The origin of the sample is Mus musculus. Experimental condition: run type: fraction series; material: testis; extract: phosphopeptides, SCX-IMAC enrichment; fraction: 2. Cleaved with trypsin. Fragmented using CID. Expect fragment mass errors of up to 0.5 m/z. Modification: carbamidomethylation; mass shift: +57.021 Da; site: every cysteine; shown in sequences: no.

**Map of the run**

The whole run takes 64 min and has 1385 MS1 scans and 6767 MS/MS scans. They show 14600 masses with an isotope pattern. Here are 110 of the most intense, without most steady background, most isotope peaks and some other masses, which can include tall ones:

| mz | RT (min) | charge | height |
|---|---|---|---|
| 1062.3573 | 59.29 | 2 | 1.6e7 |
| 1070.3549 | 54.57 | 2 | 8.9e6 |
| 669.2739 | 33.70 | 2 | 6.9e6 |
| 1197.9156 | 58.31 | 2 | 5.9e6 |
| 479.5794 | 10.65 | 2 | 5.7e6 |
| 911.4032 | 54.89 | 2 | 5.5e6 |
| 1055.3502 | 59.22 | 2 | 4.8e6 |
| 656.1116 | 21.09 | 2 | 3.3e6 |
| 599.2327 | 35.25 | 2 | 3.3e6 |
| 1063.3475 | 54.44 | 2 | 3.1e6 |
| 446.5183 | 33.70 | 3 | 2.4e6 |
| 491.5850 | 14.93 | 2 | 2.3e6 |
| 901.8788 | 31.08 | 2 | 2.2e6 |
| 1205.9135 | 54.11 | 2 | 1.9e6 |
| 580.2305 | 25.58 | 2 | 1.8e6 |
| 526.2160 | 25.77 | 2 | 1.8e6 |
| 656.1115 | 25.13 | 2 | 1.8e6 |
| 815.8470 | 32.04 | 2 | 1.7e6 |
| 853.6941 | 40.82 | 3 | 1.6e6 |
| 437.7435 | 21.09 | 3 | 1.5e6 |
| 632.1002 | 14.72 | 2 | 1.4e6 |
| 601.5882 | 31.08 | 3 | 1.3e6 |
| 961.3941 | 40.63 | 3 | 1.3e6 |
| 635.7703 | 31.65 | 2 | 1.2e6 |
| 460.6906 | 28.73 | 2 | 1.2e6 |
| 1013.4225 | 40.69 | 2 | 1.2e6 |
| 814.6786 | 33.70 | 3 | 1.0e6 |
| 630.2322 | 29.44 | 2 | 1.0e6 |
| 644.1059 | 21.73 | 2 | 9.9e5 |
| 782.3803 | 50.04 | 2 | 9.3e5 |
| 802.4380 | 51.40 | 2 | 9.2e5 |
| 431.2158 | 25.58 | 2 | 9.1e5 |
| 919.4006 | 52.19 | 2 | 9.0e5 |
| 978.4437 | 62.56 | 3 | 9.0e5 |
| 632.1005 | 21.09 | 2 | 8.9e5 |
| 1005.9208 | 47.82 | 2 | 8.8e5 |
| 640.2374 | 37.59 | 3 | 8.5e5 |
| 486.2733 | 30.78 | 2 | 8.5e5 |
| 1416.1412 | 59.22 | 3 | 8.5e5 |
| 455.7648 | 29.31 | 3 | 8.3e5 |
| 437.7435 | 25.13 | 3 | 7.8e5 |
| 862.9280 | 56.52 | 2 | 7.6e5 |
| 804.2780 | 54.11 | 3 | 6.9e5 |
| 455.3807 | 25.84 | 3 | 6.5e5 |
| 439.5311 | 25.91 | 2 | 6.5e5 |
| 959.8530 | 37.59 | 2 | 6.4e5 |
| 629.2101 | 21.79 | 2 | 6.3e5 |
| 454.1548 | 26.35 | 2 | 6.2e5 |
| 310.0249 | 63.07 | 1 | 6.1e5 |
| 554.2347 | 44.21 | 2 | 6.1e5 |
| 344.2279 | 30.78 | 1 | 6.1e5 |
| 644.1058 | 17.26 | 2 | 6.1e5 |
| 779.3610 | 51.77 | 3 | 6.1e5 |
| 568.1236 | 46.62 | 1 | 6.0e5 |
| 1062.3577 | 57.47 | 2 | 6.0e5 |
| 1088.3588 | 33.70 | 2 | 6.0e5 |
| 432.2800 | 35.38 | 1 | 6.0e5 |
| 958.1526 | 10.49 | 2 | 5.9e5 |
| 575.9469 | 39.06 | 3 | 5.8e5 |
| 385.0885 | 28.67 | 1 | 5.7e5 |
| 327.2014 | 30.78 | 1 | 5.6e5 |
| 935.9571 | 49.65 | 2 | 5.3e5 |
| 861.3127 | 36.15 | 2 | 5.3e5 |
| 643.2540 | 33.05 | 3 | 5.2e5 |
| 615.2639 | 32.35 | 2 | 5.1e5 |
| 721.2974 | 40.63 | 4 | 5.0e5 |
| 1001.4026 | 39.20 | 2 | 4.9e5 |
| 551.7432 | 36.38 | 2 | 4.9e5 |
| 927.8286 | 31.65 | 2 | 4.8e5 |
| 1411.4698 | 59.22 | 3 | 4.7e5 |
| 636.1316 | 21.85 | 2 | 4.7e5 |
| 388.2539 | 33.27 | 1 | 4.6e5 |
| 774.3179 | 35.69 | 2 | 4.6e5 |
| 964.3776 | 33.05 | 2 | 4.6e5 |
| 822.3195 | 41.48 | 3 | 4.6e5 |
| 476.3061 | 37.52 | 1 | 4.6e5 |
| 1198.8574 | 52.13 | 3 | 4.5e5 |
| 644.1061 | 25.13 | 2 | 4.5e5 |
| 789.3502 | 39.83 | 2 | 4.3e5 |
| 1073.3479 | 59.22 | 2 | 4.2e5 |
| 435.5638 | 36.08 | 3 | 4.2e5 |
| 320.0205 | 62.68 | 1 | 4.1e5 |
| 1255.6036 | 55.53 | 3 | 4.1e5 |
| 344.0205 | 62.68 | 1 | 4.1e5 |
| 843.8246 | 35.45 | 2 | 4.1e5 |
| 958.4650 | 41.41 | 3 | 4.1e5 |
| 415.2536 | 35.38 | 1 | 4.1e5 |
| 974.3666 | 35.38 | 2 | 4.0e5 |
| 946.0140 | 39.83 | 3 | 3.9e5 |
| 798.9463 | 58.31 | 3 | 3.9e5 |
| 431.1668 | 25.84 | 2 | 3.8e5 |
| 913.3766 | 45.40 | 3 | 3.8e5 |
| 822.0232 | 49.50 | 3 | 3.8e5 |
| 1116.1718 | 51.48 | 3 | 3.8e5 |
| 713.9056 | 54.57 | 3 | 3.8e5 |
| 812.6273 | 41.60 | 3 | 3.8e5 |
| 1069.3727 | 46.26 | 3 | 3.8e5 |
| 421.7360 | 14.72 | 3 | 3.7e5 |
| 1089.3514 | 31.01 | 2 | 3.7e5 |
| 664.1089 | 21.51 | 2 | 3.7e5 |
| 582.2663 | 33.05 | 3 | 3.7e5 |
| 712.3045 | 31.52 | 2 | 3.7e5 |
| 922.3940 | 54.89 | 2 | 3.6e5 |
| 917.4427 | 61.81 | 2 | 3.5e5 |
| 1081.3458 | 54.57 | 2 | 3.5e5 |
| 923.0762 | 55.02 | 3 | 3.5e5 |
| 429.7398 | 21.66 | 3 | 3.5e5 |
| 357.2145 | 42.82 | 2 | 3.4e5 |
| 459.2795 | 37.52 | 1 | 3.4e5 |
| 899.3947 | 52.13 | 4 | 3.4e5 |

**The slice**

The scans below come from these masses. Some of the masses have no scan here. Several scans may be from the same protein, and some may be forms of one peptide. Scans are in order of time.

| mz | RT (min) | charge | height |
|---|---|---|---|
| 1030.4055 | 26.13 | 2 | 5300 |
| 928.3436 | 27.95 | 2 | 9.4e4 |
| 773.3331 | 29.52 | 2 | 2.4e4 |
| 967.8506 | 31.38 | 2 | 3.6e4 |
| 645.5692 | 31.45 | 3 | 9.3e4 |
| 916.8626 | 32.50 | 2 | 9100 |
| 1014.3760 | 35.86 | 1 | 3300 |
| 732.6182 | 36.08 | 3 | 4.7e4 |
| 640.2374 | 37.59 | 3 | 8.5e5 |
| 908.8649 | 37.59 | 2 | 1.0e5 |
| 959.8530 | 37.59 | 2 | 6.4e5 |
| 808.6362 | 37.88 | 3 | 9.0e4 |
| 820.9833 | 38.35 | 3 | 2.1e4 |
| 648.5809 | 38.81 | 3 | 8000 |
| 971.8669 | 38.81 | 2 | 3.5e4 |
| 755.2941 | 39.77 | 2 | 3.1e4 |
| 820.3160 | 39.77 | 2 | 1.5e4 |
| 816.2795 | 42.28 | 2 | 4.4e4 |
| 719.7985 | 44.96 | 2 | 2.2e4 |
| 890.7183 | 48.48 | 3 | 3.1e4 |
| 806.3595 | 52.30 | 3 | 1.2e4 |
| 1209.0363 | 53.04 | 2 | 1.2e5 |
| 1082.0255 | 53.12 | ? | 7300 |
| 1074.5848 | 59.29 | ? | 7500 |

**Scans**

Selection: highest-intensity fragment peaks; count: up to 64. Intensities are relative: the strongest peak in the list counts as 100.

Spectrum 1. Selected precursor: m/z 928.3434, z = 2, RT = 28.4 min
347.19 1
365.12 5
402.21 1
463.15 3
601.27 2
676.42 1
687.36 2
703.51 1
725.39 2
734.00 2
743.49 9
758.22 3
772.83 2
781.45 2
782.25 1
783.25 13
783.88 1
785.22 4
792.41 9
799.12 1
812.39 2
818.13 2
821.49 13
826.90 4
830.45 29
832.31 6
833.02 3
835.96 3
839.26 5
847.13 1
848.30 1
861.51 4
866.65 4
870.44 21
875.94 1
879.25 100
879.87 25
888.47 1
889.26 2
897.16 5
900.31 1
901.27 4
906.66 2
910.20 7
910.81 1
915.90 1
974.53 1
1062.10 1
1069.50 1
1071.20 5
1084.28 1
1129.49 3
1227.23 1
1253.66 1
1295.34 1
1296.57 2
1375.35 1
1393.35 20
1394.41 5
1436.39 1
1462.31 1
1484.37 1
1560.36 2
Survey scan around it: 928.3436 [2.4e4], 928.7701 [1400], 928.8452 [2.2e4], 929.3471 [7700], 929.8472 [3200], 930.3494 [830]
Match: S[+79.9663]KS[+79.9663]PPKSPEEEGAVS[+79.9663]S, likely, 75%; else S[+79.9663]KS[+79.9663]PPKSPEEEGAVSS[+79.9663], unlikely, 15%; else S[+79.9663]KS[+79.9663]PPKS[+79.9663]PEEEGAVSS, unlikely, 5%
The doubt is over which residue is modified.
Peak annotations, taking the likeliest candidate: b3-H3PO4 (365.12) | b3 (463.15) | b6-H3PO4 (687.36) | b14-H3PO4²⁺ (743.49) | y7 (758.22) | b14-H2O²⁺ (783.25) | b6 (785.22) | b14²⁺ (792.41) | b15-H3PO4²⁺ (826.90) | y15-H2O²⁺ (835.96) | precursor-H3PO4²⁺ (879.25) | y10 (1071.20) | b10-H3PO4 (1129.49) | y13 (1393.35) | y13 M+1 (1394.41) | y14 (1560.36)

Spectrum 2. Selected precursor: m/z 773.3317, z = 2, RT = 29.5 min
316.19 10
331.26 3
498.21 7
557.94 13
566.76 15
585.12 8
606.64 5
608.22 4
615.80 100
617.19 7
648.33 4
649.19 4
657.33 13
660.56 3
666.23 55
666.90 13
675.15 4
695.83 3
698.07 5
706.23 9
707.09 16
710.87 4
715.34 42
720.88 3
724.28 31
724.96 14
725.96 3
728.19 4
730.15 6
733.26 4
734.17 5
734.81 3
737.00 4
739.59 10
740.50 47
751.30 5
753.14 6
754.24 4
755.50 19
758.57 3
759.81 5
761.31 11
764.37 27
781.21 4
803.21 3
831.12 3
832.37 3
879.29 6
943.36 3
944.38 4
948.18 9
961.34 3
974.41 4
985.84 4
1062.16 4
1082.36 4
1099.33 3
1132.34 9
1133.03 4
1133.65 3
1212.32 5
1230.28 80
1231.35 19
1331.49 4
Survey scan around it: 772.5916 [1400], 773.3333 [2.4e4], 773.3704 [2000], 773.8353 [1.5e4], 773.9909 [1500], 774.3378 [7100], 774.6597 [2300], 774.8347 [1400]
Match: TLTPANS[+79.9663]PVSS[+79.9663]PSK, probable, 95%
Peak annotations: b3 (316.19) | y3 (331.26) | y4 (498.21) | y11-H3PO4²⁺ (566.76) | y5 (585.12) | y11²⁺ (615.80) | y12-H2O²⁺ (657.33) | y12²⁺ (666.23) | precursor-H3PO4²⁺ (724.28) | y7 (781.21) | b9-H2O (943.36) | b9-NH3 (944.38) | y8 (948.18) | b9 (961.34) | y9 (1062.16) | y11-H3PO4 (1132.34) | y11-H2O (1212.32) | y11 (1230.28) | y11 M+1 (1231.35) | y12 (1331.49)

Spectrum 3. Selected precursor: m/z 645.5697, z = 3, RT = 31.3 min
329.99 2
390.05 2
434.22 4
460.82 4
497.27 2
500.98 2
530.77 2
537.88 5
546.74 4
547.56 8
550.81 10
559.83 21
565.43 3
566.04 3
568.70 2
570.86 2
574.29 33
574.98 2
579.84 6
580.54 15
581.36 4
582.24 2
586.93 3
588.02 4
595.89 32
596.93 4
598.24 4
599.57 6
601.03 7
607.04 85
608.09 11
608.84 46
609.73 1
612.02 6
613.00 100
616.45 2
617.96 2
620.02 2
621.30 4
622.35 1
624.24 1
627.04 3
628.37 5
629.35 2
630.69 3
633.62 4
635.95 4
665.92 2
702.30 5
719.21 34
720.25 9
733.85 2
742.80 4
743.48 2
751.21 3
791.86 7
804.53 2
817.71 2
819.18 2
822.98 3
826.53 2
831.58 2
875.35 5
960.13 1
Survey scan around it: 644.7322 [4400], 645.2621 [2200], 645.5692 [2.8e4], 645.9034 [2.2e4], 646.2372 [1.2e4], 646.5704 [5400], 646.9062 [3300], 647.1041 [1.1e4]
Match: GQS[+79.9663]PRIS[+79.9663]ETS[+79.9663]AM[+15.9949]CVR, possible, 55%; else GQS[+79.9663]PRISET[+79.9663]S[+79.9663]AM[+15.9949]CVR, unlikely, 30%; else GQS[+79.9663]PRIS[+79.9663]ET[+79.9663]SAM[+15.9949]CVR, unlikely, 15%
The doubt is over which residue is modified.
Peak annotations, taking the likeliest candidate: y3 (434.22) | y7²⁺ (460.82) | y9-H3PO4²⁺ (559.83) | y9²⁺ (608.84) | precursor-H3PO4³⁺ (613.00) | b6-H3PO4 (621.30) | b6-H3PO4 M+1 (622.35) | b6 (719.21) | b6 M+1 (720.25) | b12²⁺ (751.21) | y12²⁺ (791.86) | y6 (819.18) | y13-H3PO4²⁺ (826.53) | y13²⁺ (875.35)

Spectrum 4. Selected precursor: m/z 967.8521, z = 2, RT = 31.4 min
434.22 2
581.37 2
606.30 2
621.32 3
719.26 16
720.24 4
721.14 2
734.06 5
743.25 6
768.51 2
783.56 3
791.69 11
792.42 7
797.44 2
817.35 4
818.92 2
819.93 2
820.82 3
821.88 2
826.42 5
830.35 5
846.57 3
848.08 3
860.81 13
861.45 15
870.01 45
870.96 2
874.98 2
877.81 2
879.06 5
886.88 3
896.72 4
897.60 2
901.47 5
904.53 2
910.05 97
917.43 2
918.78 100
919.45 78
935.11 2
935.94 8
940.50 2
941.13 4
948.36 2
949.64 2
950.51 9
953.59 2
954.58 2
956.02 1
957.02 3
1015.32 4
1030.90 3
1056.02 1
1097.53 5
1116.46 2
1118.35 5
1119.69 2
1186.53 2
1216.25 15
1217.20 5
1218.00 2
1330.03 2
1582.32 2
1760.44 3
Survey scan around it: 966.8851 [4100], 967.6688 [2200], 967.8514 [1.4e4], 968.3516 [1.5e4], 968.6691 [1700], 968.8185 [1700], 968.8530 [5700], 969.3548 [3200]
Match: GQS[+79.9663]PRIS[+79.9663]ETS[+79.9663]AM[+15.9949]CVR, probable, 85%; else GQS[+79.9663]PRISET[+79.9663]S[+79.9663]AM[+15.9949]CVR, unlikely, 10%
The doubt is over which residue is modified.
Peak annotations, taking the likeliest candidate: y3 (434.22) | b6-H3PO4 (621.32) | b6 (719.26) | b6 M+1 (720.24) | y12²⁺ (791.69) | y13-H3PO4²⁺ (826.42) | b8-H3PO4 (917.43) | precursor-H3PO4²⁺ (918.78) | b8 (1015.32) | y9-H3PO4 (1118.35) | y9 (1216.25) | y9 M+1 (1217.20) | b14 (1760.44)

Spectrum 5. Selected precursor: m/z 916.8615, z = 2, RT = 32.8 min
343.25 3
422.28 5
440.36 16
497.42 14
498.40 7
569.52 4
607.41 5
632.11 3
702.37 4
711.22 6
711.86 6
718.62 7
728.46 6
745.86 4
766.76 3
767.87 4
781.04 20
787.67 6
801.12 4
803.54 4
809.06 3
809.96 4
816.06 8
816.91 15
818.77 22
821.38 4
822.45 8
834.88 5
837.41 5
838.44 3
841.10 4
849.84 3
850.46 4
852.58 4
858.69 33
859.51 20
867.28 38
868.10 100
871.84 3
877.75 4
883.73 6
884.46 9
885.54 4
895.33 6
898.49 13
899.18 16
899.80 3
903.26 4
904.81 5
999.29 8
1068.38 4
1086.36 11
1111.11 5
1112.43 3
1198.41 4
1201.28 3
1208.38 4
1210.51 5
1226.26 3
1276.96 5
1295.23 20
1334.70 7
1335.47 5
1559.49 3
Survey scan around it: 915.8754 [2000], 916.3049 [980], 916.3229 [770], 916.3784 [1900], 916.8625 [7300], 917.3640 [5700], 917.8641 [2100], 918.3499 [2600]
Match: AELGM[+15.9949]NDS[+79.9663]PSQS[+79.9663]PPVK, probable, 90%; else AELGM[+15.9949]NDSPS[+79.9663]QS[+79.9663]PPVK, unlikely, 5%
The doubt is over which residue is modified.
Peak annotations, taking the likeliest candidate: y4-H2O (422.28) | y4 (440.36) | y5 (607.41) | y14-H3PO4²⁺ (767.87) | y14²⁺ (816.91) | y8-H3PO4 (821.38) | y7 (822.45) | precursor-H3PO4²⁺ (868.10) | y9-H2O (1068.38) | y9 (1086.36) | b11-H2O (1208.38)

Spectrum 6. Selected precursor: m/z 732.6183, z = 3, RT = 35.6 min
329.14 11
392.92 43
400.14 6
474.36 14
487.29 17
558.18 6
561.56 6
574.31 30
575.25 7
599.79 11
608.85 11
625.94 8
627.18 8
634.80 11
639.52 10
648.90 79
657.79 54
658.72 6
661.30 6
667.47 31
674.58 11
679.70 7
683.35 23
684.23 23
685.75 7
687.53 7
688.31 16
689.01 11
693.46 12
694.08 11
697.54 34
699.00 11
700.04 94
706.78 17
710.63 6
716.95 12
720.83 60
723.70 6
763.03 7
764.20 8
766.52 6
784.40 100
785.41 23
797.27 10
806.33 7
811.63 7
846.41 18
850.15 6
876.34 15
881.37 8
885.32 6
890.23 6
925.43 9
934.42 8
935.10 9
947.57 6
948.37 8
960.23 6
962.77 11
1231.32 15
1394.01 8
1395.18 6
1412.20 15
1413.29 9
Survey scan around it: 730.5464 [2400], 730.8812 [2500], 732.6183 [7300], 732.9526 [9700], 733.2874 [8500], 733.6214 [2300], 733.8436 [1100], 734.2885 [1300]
Match: SRS[+79.9663]SS[+79.9663]VGS[+79.9663]SSSYPISSAGPR, unlikely, 20%; else SRSS[+79.9663]S[+79.9663]VGS[+79.9663]SSSYPISSAGPR, unlikely, 20%; else S[+79.9663]RS[+79.9663]SSVGS[+79.9663]SSSYPISSAGPR, unlikely, 15%; else S[+79.9663]RSS[+79.9663]SVGS[+79.9663]SSSYPISSAGPR, unlikely, 10%
The doubt is over which residue is modified.
Peak annotations, taking the likeliest candidate: y3 (329.14) | y8²⁺ (392.92) | y9²⁺ (474.36) | y5 (487.29) | y11²⁺ (561.56) | y6 (574.31) | y6 M+1 (575.25) | y13-H3PO4²⁺ (639.52) | b12-H3PO4²⁺ (657.79) | y7 (687.53) | y13²⁺ (688.31) | precursor-H3PO4³⁺ (700.04) | y14²⁺ (716.95) | b14-H3PO4²⁺ (763.03) | b6 (764.20) | y8 (784.40) | y8 M+1 (785.41) | b15-H3PO4²⁺ (806.33) | b14²⁺ (811.63) | b15-H2O²⁺ (846.41) | b17-H3PO4²⁺ (885.32) | b8-H3PO4 (890.23) | b17-H2O²⁺ (925.43) | b17²⁺ (934.42) | y9 (947.57) | a8 (960.23) | b18²⁺ or b19-H3PO4²⁺ (962.77) | b11-H2O (1231.32)

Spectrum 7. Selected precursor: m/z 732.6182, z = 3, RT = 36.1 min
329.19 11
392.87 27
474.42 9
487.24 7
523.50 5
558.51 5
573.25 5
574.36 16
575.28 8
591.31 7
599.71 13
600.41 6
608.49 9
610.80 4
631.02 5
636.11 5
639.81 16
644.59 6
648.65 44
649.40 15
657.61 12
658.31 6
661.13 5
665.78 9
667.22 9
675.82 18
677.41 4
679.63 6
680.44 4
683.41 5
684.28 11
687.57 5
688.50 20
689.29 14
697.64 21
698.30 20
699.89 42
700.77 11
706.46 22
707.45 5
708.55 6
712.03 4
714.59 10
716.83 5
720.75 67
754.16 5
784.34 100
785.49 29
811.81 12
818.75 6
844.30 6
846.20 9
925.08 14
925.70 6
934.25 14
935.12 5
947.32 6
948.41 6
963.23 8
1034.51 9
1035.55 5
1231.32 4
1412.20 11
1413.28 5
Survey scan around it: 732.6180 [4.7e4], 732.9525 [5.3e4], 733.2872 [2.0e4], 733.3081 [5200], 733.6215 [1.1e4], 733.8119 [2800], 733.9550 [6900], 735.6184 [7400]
Match: SRS[+79.9663]S[+79.9663]SVGSS[+79.9663]SSYPISSAGPR, unlikely, 15%; else SRS[+79.9663]SSVGS[+79.9663]S[+79.9663]SSYPISSAGPR, unlikely, 10%; else SRSS[+79.9663]SVGS[+79.9663]S[+79.9663]SSYPISSAGPR, unlikely, 10%; else SRS[+79.9663]S[+79.9663]SVGSSS[+79.9663]SYPISSAGPR, unlikely, 10%
The doubt is over which residue is modified.
Peak annotations, taking the likeliest candidate: y3 (329.19) | y8²⁺ (392.87) | y9²⁺ (474.42) | y5 (487.24) | y6 (574.36) | b12-H3PO4²⁺ (657.61) | y13²⁺ (688.50) | b12-H2O²⁺ or y19-H2O³⁺ (697.64) | precursor-H3PO4³⁺ (699.89) | b13-H3PO4²⁺ or b12²⁺ (706.46) | y14²⁺ (716.83) | y8 (784.34) | y8 M+1 (785.49) | b14²⁺ (811.81) | y17-H3PO4²⁺ (844.30) | b15-H2O²⁺ (846.20) | b17²⁺ (934.25) | y9 (947.32) | y10 (1034.51) | y10 M+1 (1035.55) | b11-H2O (1231.32) | b12 (1412.20) | b12 M+1 (1413.28)

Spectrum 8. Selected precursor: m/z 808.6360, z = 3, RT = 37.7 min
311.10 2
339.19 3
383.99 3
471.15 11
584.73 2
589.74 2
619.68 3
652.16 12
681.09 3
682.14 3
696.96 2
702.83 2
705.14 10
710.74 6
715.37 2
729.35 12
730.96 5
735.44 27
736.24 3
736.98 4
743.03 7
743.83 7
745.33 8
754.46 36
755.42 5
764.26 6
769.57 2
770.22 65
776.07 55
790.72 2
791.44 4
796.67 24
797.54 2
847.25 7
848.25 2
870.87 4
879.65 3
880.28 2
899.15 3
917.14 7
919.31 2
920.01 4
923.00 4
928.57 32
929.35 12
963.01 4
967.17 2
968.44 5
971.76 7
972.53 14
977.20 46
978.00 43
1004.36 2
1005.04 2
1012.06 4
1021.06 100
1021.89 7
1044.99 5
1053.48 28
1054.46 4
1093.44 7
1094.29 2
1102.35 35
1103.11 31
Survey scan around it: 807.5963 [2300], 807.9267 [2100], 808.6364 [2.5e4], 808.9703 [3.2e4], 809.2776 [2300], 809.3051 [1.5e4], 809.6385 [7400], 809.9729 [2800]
Match: GYYSPYSVSGSGS[+79.9663]TAGS[+79.9663]RTGS[+79.9663]R, possible, 40%; else GYYSPYSVSGSGS[+79.9663]TAGSRT[+79.9663]GS[+79.9663]R, unlikely, 35%; else GYYSPYSVSGSGSTAGS[+79.9663]RT[+79.9663]GS[+79.9663]R, unlikely, 15%
The doubt is over which residue is modified.
Peak annotations, taking the likeliest candidate: b4 (471.15) | y18³⁺ (652.16) | y14-H3PO4²⁺ (705.14) | y13²⁺ (710.74) | y20³⁺ (735.44) | y14²⁺ (754.46) | precursor-H3PO4³⁺ (776.07) | y18-H3PO4²⁺ or y17²⁺ (928.57) | b18²⁺ (963.01) | y18²⁺ (977.20) | y19²⁺ (1021.06) | y20-H3PO4²⁺ (1053.48) | y20²⁺ (1102.35)

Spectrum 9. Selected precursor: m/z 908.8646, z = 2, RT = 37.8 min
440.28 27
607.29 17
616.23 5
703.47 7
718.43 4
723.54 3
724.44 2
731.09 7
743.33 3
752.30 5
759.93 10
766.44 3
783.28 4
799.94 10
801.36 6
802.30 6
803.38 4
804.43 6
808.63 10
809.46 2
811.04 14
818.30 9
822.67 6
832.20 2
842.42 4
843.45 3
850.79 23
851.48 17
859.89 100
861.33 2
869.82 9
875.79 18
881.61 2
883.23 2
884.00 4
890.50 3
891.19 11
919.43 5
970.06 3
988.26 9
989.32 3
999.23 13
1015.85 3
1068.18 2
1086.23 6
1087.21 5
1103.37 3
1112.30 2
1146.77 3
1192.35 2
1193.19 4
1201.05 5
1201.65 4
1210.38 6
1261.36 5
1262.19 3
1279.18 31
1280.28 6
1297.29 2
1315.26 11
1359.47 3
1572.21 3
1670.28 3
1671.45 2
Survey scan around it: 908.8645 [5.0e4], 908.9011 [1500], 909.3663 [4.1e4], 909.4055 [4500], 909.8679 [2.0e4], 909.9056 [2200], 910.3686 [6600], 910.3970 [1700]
Against scan 5, this peptide measures about 15.99 Da lighter. Shared peaks include that scan's y4, y5 and y9. Moved by the same mass, divided by the ion's charge: that scan's y14²⁺ to 808.63.
Match: AELGMNDSPS[+79.9663]QS[+79.9663]PPVK, possible, 50%; else AELGMNDS[+79.9663]PSQS[+79.9663]PPVK, possible, 50%
The doubt is over which residue is modified.
Peak annotations, taking the likeliest candidate: y4 (440.28) | y5 (607.29) | b6 (616.23) | b7 (731.09) | y13²⁺ (752.30) | y14-H3PO4²⁺ (759.93) | y14-H2O²⁺ (799.94) | y7-H3PO4 (804.43) | y14²⁺ (808.63) | b8 (818.30) | precursor-H3PO4²⁺ (859.89) | y9-H3PO4 (988.26) | y9-H3PO4 M+1 (989.32) | y8 (999.23) | y9-H2O (1068.18) | y9 (1086.23) | y9 M+1 (1087.21) | y10-H3PO4 (1103.37) | b11-H3PO4 (1112.30) | b11-H2O (1192.35) | b11-NH3 (1193.19) | b11 (1210.38) | b12-H3PO4 (1279.18) | b12-H3PO4 M+1 (1280.28) | y11-H2O (1297.29) | y11 (1315.26) | b12-H2O (1359.47)

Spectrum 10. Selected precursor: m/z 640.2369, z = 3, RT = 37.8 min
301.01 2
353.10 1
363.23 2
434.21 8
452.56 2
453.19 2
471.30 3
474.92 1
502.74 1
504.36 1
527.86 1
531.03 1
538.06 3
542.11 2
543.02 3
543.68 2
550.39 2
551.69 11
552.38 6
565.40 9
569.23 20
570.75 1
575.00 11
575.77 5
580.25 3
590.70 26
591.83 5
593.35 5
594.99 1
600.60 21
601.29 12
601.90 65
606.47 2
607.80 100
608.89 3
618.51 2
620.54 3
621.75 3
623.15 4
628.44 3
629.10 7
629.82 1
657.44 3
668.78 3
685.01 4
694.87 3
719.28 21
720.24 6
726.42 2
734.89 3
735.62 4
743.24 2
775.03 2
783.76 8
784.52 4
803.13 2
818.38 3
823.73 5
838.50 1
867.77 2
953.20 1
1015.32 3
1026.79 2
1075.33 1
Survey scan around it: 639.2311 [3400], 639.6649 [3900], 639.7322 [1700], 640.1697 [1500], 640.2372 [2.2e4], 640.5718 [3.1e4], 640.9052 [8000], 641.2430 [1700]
Against scan 4, the neutral mass is about 16.00 Da lighter. Recurring here: that scan's b6, b8 and y3. Shifted by that mass, divided by the ion's charge: that scan's y12²⁺ to 783.76.
Match: GQS[+79.9663]PRIS[+79.9663]ETS[+79.9663]AMCVR, likely, 65%; else GQS[+79.9663]PRIS[+79.9663]ET[+79.9663]SAMCVR, unlikely, 15%; else GQS[+79.9663]PRISET[+79.9663]S[+79.9663]AMCVR, unlikely, 10%
The doubt is over which residue is modified.
Peak annotations, taking the likeliest candidate: y3 (434.21) | y9-H3PO4²⁺ (551.69) | y4 (565.40) | b10-H3PO4²⁺ (593.35) | y9²⁺ (600.60) | precursor-H3PO4³⁺ (607.80) | b11-H3PO4²⁺ (629.10) | y10²⁺ (657.44) | b6 (719.28) | b6 M+1 (720.24) | y12²⁺ (783.76) | y13-H3PO4²⁺ (818.38) | b8 (1015.32)

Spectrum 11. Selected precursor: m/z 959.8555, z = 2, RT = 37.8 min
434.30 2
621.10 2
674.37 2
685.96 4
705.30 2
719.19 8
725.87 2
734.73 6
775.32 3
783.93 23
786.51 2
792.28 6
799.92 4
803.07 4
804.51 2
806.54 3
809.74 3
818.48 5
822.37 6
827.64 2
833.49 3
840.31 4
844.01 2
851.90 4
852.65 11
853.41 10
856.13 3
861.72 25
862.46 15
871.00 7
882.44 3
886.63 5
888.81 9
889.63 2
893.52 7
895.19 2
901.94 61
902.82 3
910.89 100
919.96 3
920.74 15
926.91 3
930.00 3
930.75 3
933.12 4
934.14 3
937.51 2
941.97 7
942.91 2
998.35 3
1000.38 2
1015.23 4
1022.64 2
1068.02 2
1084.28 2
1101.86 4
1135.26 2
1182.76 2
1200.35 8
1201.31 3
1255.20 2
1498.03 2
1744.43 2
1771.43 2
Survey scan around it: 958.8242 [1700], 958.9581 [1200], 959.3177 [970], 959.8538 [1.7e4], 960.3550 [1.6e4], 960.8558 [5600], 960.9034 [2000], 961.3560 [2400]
Compared with scan 4, the neutral mass is about 15.99 Da lighter. Recurring here: that scan's b6 and y3. Moved by the same mass, divided by the ion's charge: scan 4's b14 to 1744.43, y9 to 1200.35, y12²⁺ to 783.93.
Match: GQS[+79.9663]PRIS[+79.9663]ETS[+79.9663]AMCVR, likely, 75%; else GQS[+79.9663]PRISET[+79.9663]S[+79.9663]AMCVR, unlikely, 20%; else GQS[+79.9663]PRIS[+79.9663]ET[+79.9663]SAMCVR, unlikely, 5%
The doubt is over which residue is modified.
Peak annotations, taking the likeliest candidate: y3 (434.30) | b6-H3PO4 (621.10) | y6-H3PO4 (705.30) | b6 (719.19) | y12²⁺ (783.93) | y6 (803.07) | y14-H3PO4²⁺ (882.44) | precursor-H3PO4²⁺ (910.89) | b8-NH3 (998.35) | y9 (1200.35) | y9 M+1 (1201.31) | b14 (1744.43)

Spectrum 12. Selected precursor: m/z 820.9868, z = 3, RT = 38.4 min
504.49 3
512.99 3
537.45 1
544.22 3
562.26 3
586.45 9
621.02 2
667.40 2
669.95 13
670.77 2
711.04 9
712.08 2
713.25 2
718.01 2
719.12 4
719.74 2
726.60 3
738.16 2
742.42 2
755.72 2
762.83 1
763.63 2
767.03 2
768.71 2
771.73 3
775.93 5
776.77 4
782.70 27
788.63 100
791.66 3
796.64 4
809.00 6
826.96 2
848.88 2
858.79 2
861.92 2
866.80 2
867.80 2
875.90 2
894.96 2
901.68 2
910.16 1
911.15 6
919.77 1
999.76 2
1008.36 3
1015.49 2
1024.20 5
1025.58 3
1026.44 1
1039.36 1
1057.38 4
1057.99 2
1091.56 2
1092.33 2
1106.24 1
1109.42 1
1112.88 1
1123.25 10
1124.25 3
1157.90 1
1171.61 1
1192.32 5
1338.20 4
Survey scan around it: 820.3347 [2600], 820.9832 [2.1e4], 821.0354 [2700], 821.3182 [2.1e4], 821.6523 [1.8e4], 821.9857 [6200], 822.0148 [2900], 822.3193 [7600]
Match: RSS[+79.9663]PDDGNDVS[+79.9663]PYSLS[+79.9663]PVSNK, likely, 70%; else RS[+79.9663]SPDDGNDVS[+79.9663]PYSLS[+79.9663]PVSNK, unlikely, 15%
The doubt is over which residue is modified.
Peak annotations, taking the likeliest candidate: y5 (544.22) | b10²⁺ (562.26) | y10²⁺ (586.45) | y11²⁺ (669.95) | y6 (711.04) | y6 M+1 (712.08) | y12²⁺ (719.12) | b13-H3PO4²⁺ (726.60) | b6 (738.16) | precursor-H3PO4³⁺ (788.63) | b18-H3PO4²⁺ (1008.36) | b9 (1024.20) | b10 (1123.25) | b10 M+1 (1124.25) | b11-H3PO4 (1192.32)

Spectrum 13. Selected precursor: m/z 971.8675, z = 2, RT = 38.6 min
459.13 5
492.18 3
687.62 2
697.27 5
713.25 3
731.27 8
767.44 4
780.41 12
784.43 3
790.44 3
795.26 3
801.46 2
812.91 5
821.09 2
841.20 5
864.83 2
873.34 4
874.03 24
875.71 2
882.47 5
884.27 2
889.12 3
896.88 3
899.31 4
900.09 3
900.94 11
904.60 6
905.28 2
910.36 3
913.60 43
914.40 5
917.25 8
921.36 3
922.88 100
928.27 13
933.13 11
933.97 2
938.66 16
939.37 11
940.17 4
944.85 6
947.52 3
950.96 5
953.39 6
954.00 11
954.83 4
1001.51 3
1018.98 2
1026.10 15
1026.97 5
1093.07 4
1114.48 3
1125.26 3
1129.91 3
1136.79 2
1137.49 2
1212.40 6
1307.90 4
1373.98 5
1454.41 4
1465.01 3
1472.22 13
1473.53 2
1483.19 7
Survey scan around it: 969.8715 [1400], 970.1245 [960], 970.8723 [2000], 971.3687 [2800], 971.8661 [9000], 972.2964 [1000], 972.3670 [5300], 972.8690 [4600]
Match: GYYSPYSVSGSGS[+79.9663]TAGS[+79.9663]R, possible, 55%; else GYYSPYSVSGSGST[+79.9663]AGS[+79.9663]R, unlikely, 25%; else GYYSPYSVSGS[+79.9663]GSTAGS[+79.9663]R, unlikely, 15%
The doubt is over which residue is modified.
Peak annotations, taking the likeliest candidate: y7-H3PO4 (697.27) | b6-H2O (713.25) | b6 (731.27) | y15²⁺ (780.41) | y8-H3PO4 (784.43) | a7 (790.44) | y7 (795.26) | y9-H3PO4 (841.20) | b8-H2O (899.31) | b8 (917.25) | y9-H2O (921.36) | precursor-H3PO4²⁺ (922.88) | y10-H3PO4 (928.27) | y9 (939.37) | y10 (1026.10) | y10 M+1 (1026.97) | y12-H3PO4 (1114.48) | y11 (1125.26) | y12 (1212.40) | y14-H2O (1454.41) | y14 (1472.22) | b14 (1473.53)

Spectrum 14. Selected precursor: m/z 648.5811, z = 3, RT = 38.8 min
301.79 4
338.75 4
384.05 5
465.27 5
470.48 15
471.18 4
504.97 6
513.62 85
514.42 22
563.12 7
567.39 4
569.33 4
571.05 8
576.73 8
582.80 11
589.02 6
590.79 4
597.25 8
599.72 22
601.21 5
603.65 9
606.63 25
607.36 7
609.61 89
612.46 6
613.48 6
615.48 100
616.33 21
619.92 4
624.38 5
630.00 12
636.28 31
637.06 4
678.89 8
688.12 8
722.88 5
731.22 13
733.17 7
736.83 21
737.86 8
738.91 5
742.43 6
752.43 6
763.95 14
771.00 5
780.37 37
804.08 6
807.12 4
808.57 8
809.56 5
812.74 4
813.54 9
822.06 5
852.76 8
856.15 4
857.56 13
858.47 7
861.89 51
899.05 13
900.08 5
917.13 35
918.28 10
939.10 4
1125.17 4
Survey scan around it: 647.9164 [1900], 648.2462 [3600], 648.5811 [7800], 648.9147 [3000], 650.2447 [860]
Match: GYYSPYSVS[+79.9663]GSGSTAGS[+79.9663]R via the M+1 peak, possible, 40%; else GYYSPYSVSGS[+79.9663]GSTAGS[+79.9663]R via the M+1 peak, unlikely, 10%; else GYYSPYSVS[+79.9663]GSGST[+79.9663]AGSR via the M+1 peak, unlikely, 10%; else GYYSPYSVSGSGS[+79.9663]TAGS[+79.9663]R via the M+1 peak, unlikely, 10%
The doubt is over which residue is modified.
Peak annotations, taking the likeliest candidate: b3 (384.05) | b4 (471.18) | y10²⁺ (513.62) | y11²⁺ (563.12) | y5 (571.05) | y12²⁺ (606.63) | precursor-H3PO4³⁺ (615.48) | y13²⁺ or b14-H3PO4²⁺ (688.12) | b6 (731.22) | y14²⁺ (736.83) | b16-H3PO4²⁺ (752.43) | b15-H2O²⁺ (763.95) | y15²⁺ (780.37) | y16-H3PO4²⁺ (812.74) | y16-H2O²⁺ (852.76) | y16²⁺ (861.89) | b8 (917.13) | b8 M+1 (918.28) | y11 (1125.17)

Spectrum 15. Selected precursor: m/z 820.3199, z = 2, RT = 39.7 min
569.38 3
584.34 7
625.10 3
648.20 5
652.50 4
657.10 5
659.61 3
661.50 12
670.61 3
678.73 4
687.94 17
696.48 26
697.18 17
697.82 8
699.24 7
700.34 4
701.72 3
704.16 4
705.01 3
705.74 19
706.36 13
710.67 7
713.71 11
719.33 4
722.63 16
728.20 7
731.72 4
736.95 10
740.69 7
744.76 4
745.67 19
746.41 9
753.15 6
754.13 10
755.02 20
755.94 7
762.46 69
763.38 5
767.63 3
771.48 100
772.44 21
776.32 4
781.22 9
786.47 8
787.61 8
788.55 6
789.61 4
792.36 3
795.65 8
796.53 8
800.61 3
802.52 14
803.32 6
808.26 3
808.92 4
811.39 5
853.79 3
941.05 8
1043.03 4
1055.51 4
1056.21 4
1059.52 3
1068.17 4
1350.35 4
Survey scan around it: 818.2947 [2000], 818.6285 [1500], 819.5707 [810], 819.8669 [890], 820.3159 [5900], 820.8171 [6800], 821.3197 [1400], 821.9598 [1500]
Match: LRNSLDSS[+79.9663]DS[+79.9663]DSAL, possible, 60%; else LRNSLDSS[+79.9663]DSDS[+79.9663]AL, unlikely, 15%; else LRNSLDSSDS[+79.9663]DS[+79.9663]AL, unlikely, 10%; else LRNSLDS[+79.9663]SDS[+79.9663]DSAL, unlikely, 5%
The doubt is over which residue is modified.
Peak annotations, taking the likeliest candidate: b5 (584.34) | b6 (699.24) | b6 M+1 (700.34) | b13-H3PO4²⁺ (705.74) | precursor-H3PO4²⁺ (771.48) | b7 (786.47) | y8 (941.05) | y9 (1056.21) | b11 (1350.35)

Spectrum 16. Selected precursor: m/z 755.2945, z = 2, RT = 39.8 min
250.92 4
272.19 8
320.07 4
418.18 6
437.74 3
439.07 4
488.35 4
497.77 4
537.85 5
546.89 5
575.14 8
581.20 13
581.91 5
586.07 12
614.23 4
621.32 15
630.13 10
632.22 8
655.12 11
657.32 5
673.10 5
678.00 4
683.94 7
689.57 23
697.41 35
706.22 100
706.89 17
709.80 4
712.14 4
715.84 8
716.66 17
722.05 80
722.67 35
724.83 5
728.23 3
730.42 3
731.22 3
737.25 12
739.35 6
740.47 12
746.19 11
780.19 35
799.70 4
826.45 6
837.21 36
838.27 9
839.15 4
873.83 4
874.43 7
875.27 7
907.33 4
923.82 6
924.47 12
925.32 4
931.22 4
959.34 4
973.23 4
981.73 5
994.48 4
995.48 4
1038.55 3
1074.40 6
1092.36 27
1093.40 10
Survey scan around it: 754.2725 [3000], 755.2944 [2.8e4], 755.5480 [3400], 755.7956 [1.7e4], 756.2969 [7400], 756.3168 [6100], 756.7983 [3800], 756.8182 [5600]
Match: SYS[+79.9663]PASGPPFS[+79.9663]PR, confident, 98%
Peak annotations: b2 (250.92) | y2 (272.19) | b3-H3PO4 (320.07) | b3 (418.18) | y3 (439.07) | b6-H3PO4 (575.14) | y11-H3PO4²⁺ (581.20) | b5 or y4 (586.07) | y11-H2O²⁺ (621.32) | y11²⁺ (630.13) | b7-H3PO4 (632.22) | b6-H2O (655.12) | b6 (673.10) | precursor-H3PO4²⁺ (706.22) | b7-H2O (712.14) | y7-H3PO4 (739.35) | precursor-H2O²⁺ (746.19) | y6 (780.19) | y7 (837.21) | y7 M+1 (838.27) | y8 or b9 (924.47) | b10-H3PO4 (973.23) | y10-H3PO4 (994.48) | y10-H2O (1074.40) | y10 (1092.36) | y10 M+1 (1093.40)

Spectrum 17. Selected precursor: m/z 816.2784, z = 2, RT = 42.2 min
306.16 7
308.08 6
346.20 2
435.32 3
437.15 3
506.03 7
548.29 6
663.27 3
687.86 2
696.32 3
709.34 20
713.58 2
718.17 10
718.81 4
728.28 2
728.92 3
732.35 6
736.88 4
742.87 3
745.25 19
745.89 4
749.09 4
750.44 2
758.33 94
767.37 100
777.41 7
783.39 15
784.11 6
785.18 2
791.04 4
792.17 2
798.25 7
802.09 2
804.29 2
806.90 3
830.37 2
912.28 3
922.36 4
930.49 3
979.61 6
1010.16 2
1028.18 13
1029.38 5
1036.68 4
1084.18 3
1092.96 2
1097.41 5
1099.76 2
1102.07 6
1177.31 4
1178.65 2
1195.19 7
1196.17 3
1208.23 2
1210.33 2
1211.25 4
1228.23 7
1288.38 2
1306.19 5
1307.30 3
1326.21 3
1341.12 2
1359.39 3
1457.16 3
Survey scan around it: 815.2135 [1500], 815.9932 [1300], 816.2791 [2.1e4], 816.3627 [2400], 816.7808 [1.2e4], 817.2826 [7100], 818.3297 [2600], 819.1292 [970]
Match: FCES[+79.9663]PTS[+79.9663]DLEMR, probable, 85%; else FCES[+79.9663]PT[+79.9663]SDLEMR, unlikely, 15%
The doubt is over which residue is modified.
Peak annotations, taking the likeliest candidate: y2 (306.16) | b2 (308.08) | y3 (435.32) | b3 (437.15) | y4 (548.29) | y5 (663.27) | y6-H3PO4 (732.35) | y11²⁺ (742.87) | precursor-H3PO4²⁺ (767.37) | y6 (830.37) | y8-H3PO4 (930.49) | b8 (1084.18) | y9-H3PO4 (1097.41) | y9-H2O (1177.31) | b11-H3PO4 (1359.39)

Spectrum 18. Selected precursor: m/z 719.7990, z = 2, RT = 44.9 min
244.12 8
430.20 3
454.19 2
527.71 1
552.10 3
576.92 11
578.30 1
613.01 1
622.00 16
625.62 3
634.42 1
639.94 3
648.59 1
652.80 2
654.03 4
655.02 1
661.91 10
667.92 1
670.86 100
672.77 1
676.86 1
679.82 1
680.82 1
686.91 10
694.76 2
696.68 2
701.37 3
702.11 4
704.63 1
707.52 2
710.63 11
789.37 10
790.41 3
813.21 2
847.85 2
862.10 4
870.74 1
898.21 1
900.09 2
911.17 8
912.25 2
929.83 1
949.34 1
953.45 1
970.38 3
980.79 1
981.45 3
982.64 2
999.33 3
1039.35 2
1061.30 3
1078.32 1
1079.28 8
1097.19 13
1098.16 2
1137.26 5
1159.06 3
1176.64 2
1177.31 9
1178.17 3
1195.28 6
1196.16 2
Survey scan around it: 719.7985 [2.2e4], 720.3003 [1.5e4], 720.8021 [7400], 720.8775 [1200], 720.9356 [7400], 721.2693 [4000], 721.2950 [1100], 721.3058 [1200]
Match: TSLS[+79.9663]T[+79.9663]PDFSVPK, likely, 80%; else TS[+79.9663]LST[+79.9663]PDFSVPK, unlikely, 10%; else T[+79.9663]SLST[+79.9663]PDFSVPK, unlikely, 10%
The doubt is over which residue is modified.
Peak annotations, taking the likeliest candidate: y2 (244.12) | y4 (430.20) | b5-H3PO4 (552.10) | y10-H3PO4²⁺ or y5 (576.92) | a5 (622.00) | y10²⁺ (625.62) | precursor-H3PO4²⁺ (670.86) | precursor-H2O²⁺ (710.63) | y7 (789.37) | y7 M+1 (790.41) | b7 (862.10) | b8-H3PO4 (911.17) | b8-H3PO4 M+1 (912.25) | y8 (970.38) | y9-H3PO4 (1039.35) | b9-NH3 (1079.28) | b10-H3PO4 (1097.19) | b10-H3PO4 M+1 (1098.16) | y9 (1137.26) | b10-H2O (1177.31) | b10-H2O M+1 (1178.17) | b10 (1195.28) | b10 M+1 (1196.16)

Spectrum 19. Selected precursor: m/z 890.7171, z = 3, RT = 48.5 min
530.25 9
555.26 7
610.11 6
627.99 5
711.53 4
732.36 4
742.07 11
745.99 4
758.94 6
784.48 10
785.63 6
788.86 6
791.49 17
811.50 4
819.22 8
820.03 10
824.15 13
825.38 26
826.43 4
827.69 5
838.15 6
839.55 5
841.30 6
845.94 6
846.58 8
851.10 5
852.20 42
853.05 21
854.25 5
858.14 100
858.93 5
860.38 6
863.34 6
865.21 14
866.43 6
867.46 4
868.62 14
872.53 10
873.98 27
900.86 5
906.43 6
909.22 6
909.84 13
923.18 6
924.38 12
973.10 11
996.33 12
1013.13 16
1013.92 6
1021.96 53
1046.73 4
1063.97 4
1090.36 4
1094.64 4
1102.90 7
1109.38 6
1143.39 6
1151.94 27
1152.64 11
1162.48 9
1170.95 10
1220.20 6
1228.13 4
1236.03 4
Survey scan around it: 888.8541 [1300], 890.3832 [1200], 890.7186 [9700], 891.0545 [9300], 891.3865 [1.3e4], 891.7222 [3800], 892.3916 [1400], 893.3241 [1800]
Match: SLS[+79.9663]PYPKAPS[+79.9663]PEFLNGNNS[+79.9663]VVGR, likely, 80%; else S[+79.9663]LSPYPKAPS[+79.9663]PEFLNGNNS[+79.9663]VVGR, unlikely, 15%
The doubt is over which residue is modified.
Peak annotations, taking the likeliest candidate: b5-H3PO4 (530.25) | b13-H3PO4²⁺ (732.36) | y13²⁺ (742.07) | y8-H3PO4 (784.48) | y8-H3PO4 M+1 (785.63) | b14-H3PO4²⁺ (788.86) | y21³⁺ (824.15) | y7 or y14²⁺ (825.38) | b15-H3PO4²⁺ (845.94) | precursor-H3PO4³⁺ (858.14) | y16-H3PO4²⁺ (860.38) | y15²⁺ (873.98) | b8-H2O (906.43) | y16²⁺ (909.84) | b8 (924.38) | y18-H3PO4²⁺ or y17²⁺ (973.10) | y9 (996.33) | y18-H2O²⁺ (1013.13) | y18²⁺ (1021.96) | b10-H3PO4 (1090.36) | y10 (1109.38) | y20²⁺ (1151.94) | b21-H3PO4²⁺ or b20²⁺ (1170.95) | b21²⁺ (1220.20)

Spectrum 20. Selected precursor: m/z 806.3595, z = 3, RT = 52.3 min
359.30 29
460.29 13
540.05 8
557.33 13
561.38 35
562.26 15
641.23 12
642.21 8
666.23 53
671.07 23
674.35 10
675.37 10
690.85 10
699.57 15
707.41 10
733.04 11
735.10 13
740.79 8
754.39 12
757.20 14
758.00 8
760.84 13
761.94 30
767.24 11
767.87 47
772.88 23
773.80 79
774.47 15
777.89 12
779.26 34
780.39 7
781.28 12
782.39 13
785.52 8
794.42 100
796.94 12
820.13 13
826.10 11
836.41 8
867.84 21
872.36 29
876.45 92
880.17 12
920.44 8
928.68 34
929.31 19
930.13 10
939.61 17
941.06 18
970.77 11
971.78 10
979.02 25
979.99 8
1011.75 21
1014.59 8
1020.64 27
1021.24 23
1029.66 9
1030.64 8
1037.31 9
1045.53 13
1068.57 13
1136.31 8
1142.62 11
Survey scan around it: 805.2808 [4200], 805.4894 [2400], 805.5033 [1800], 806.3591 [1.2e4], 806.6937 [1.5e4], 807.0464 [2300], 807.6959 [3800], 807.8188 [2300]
Match: LVNPLELGNSS[+79.9663]S[+79.9663]QDEITTPSR, likely, 80%; else LVNPLELGNS[+79.9663]SS[+79.9663]QDEITTPSR, unlikely, 5%
The doubt is over which residue is modified.
Peak annotations, taking the likeliest candidate: y3 (359.30) | y4 (460.29) | y5 (561.38) | y5 M+1 (562.26) | b6 (666.23) | y6 (674.35) | y11²⁺ (690.85) | precursor-H3PO4³⁺ (773.80) | b7 (779.26) | b7 M+1 (780.39) | y14²⁺ (820.13) | b8 (836.41) | b15²⁺ (872.36) | y15²⁺ (876.45) | b16-H3PO4²⁺ (880.17) | b16²⁺ (928.68) | y16²⁺ (941.06)

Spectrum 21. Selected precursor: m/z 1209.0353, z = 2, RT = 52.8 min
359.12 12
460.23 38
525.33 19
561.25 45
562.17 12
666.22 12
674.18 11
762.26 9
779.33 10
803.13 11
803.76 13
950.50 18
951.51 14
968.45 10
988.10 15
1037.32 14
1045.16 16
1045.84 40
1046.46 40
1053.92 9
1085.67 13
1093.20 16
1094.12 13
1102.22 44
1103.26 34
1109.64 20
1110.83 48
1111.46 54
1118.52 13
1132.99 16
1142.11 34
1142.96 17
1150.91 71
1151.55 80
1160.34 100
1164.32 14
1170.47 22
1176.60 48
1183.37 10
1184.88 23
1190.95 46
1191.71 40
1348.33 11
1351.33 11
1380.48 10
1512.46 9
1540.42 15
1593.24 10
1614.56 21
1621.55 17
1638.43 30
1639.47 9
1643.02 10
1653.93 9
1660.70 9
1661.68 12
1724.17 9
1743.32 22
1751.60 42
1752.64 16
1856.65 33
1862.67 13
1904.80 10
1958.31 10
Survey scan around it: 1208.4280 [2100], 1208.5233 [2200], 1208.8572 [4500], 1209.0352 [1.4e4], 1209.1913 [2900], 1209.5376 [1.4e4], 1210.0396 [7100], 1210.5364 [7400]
Match: LVNPLELGNSS[+79.9663]S[+79.9663]QDEITTPSR, likely, 75%; else LVNPLELGNS[+79.9663]SS[+79.9663]QDEITTPSR, unlikely, 15%; else LVNPLELGNS[+79.9663]S[+79.9663]SQDEITTPSR, unlikely, 5%
The doubt is over which residue is modified.
Peak annotations, taking the likeliest candidate: y3 (359.12) | y4 (460.23) | y5 (561.25) | y5 M+1 (562.17) | b6 (666.22) | y6 (674.18) | b7-NH3 (762.26) | b7 (779.33) | b9 (950.50) | y18²⁺ (1045.84) | y9 (1046.46) | y19-H3PO4²⁺ (1053.92) | precursor-H3PO4²⁺ (1160.34) | y11 (1380.48) | y14-H3PO4 (1540.42) | b14 (1614.56) | y14-NH3 (1621.55) | y14 (1638.43) | y14 M+1 (1639.47) | y15 (1751.60) | y15 M+1 (1752.64) | b16 (1856.65) | y16-H2O (1862.67)

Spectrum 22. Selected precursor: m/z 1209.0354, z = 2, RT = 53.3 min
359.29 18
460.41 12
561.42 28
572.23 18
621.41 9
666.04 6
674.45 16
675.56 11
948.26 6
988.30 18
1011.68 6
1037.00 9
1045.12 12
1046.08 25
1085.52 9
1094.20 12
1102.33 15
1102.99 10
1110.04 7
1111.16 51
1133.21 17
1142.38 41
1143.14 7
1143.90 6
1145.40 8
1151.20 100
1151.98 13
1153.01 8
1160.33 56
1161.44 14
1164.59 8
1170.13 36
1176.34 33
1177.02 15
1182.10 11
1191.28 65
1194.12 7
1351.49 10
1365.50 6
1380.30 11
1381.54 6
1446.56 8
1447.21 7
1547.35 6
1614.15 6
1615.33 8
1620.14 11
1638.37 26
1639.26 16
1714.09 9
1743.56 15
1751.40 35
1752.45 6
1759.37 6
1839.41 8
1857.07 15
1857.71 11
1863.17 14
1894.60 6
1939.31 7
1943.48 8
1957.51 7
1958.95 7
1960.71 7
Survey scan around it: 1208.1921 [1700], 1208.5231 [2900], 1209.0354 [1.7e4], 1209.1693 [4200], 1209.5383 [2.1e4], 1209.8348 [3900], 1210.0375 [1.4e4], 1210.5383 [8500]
Match: LVNPLELGNS[+79.9663]S[+79.9663]SQDEITTPSR, possible, 40%; else LVNPLELGNSS[+79.9663]S[+79.9663]QDEITTPSR, unlikely, 30%; else LVNPLELGNS[+79.9663]SS[+79.9663]QDEITTPSR, unlikely, 25%
The doubt is over which residue is modified.
Peak annotations, taking the likeliest candidate: y3 (359.29) | y4 (460.41) | y5 (561.42) | y6 (674.45) | y17-H3PO4²⁺ (948.26) | y18-H2O²⁺ (1037.00) | y18²⁺ (1046.08) | y19-H2O²⁺ (1094.20) | y19²⁺ (1102.99) | precursor-H3PO4²⁺ (1160.33) | y14 (1638.37) | y14 M+1 (1639.26) | b15 (1743.56) | y15 (1751.40) | y15 M+1 (1752.45) | b18-H3PO4 (1960.71)

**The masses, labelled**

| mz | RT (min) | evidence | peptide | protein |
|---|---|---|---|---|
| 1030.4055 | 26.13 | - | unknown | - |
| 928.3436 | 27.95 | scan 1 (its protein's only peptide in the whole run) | S[+79.9663]KS[+79.9663]PPKSPEEEGAVS[+79.9663]S (site uncertain) | Srsf2 (rests on one peptide) |
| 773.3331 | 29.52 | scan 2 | TLTPANS[+79.9663]PVSS[+79.9663]PSK | Fzr1 |
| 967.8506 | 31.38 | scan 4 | GQS[+79.9663]PRIS[+79.9663]ETS[+79.9663]AM[+15.9949]CVR (site uncertain) | Sycp2 |
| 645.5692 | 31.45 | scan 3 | GQS[+79.9663]PRIS[+79.9663]ETS[+79.9663]AM[+15.9949]CVR (site uncertain) | Sycp2 |
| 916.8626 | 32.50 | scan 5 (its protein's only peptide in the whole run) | AELGM[+15.9949]NDS[+79.9663]PSQS[+79.9663]PPVK (site uncertain) | Acss2 (rests on one peptide) |
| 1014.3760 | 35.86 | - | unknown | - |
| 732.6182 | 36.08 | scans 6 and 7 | SRS[+79.9663]SS[+79.9663]VGS[+79.9663]SSSYPISSAGPR (only a guess) | Plec, if the peptide is right |
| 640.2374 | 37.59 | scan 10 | GQS[+79.9663]PRIS[+79.9663]ETS[+79.9663]AMCVR (site uncertain) | Sycp2 |
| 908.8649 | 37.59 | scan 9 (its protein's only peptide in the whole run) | AELGMNDSPS[+79.9663]QS[+79.9663]PPVK (site uncertain) | Acss2 (rests on one peptide) |
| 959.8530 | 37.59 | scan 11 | GQS[+79.9663]PRIS[+79.9663]ETS[+79.9663]AMCVR (site uncertain) | Sycp2 |
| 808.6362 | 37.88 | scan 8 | GYYSPYSVSGSGS[+79.9663]TAGS[+79.9663]RTGS[+79.9663]R (site uncertain) | Plec |
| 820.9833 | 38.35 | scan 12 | RSS[+79.9663]PDDGNDVS[+79.9663]PYSLS[+79.9663]PVSNK (site uncertain) | Fzr1 |
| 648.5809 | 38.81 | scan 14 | GYYSPYSVS[+79.9663]GSGSTAGS[+79.9663]R via the M+1 peak (only a guess) | Plec, if the peptide is right |
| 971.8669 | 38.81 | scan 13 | GYYSPYSVSGSGS[+79.9663]TAGS[+79.9663]R (site uncertain) | Plec |
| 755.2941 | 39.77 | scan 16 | SYS[+79.9663]PASGPPFS[+79.9663]PR | Sycp2 |
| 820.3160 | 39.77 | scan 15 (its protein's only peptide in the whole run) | LRNSLDSS[+79.9663]DS[+79.9663]DSAL (site uncertain) | Ag2 (rests on one peptide) |
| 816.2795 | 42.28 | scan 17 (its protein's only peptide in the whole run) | FCES[+79.9663]PTS[+79.9663]DLEMR (site uncertain) | Znf608 (rests on one peptide) |
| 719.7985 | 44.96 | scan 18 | TSLS[+79.9663]T[+79.9663]PDFSVPK (site uncertain) | Sycp2 |
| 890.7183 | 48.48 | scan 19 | SLS[+79.9663]PYPKAPS[+79.9663]PEFLNGNNS[+79.9663]VVGR (site uncertain) | Sycp2 |
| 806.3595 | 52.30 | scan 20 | LVNPLELGNSS[+79.9663]S[+79.9663]QDEITTPSR (site uncertain) | Sycp2 |
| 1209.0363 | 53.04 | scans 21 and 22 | LVNPLELGNSS[+79.9663]S[+79.9663]QDEITTPSR (site uncertain) | Sycp2 |
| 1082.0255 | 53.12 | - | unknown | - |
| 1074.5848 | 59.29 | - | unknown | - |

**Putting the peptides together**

- Scans 2 and 12: 2 peptides of Fizzy-related protein homolog (Fzr1, Q9R1K5). These scans cover residues 30-43 and 136-156 of its 493 residues.
- Scans 3, 4, 10, 11, 16, 18, 19, 20, 21 and 22: 5 peptides of Synaptonemal complex protein 2 (Sycp2, Q9CUU3). These scans cover residues 447-467, 1115-1152, 1154-1166 and 1309-1320 of its 1500 residues.
- Scans 8 and 13: 2 peptides of Plectin (Plec, Q9QXS1). These scans cover residues 4617-4638 of its 4691 residues. Scans 6, 7 and 14 may belong here too.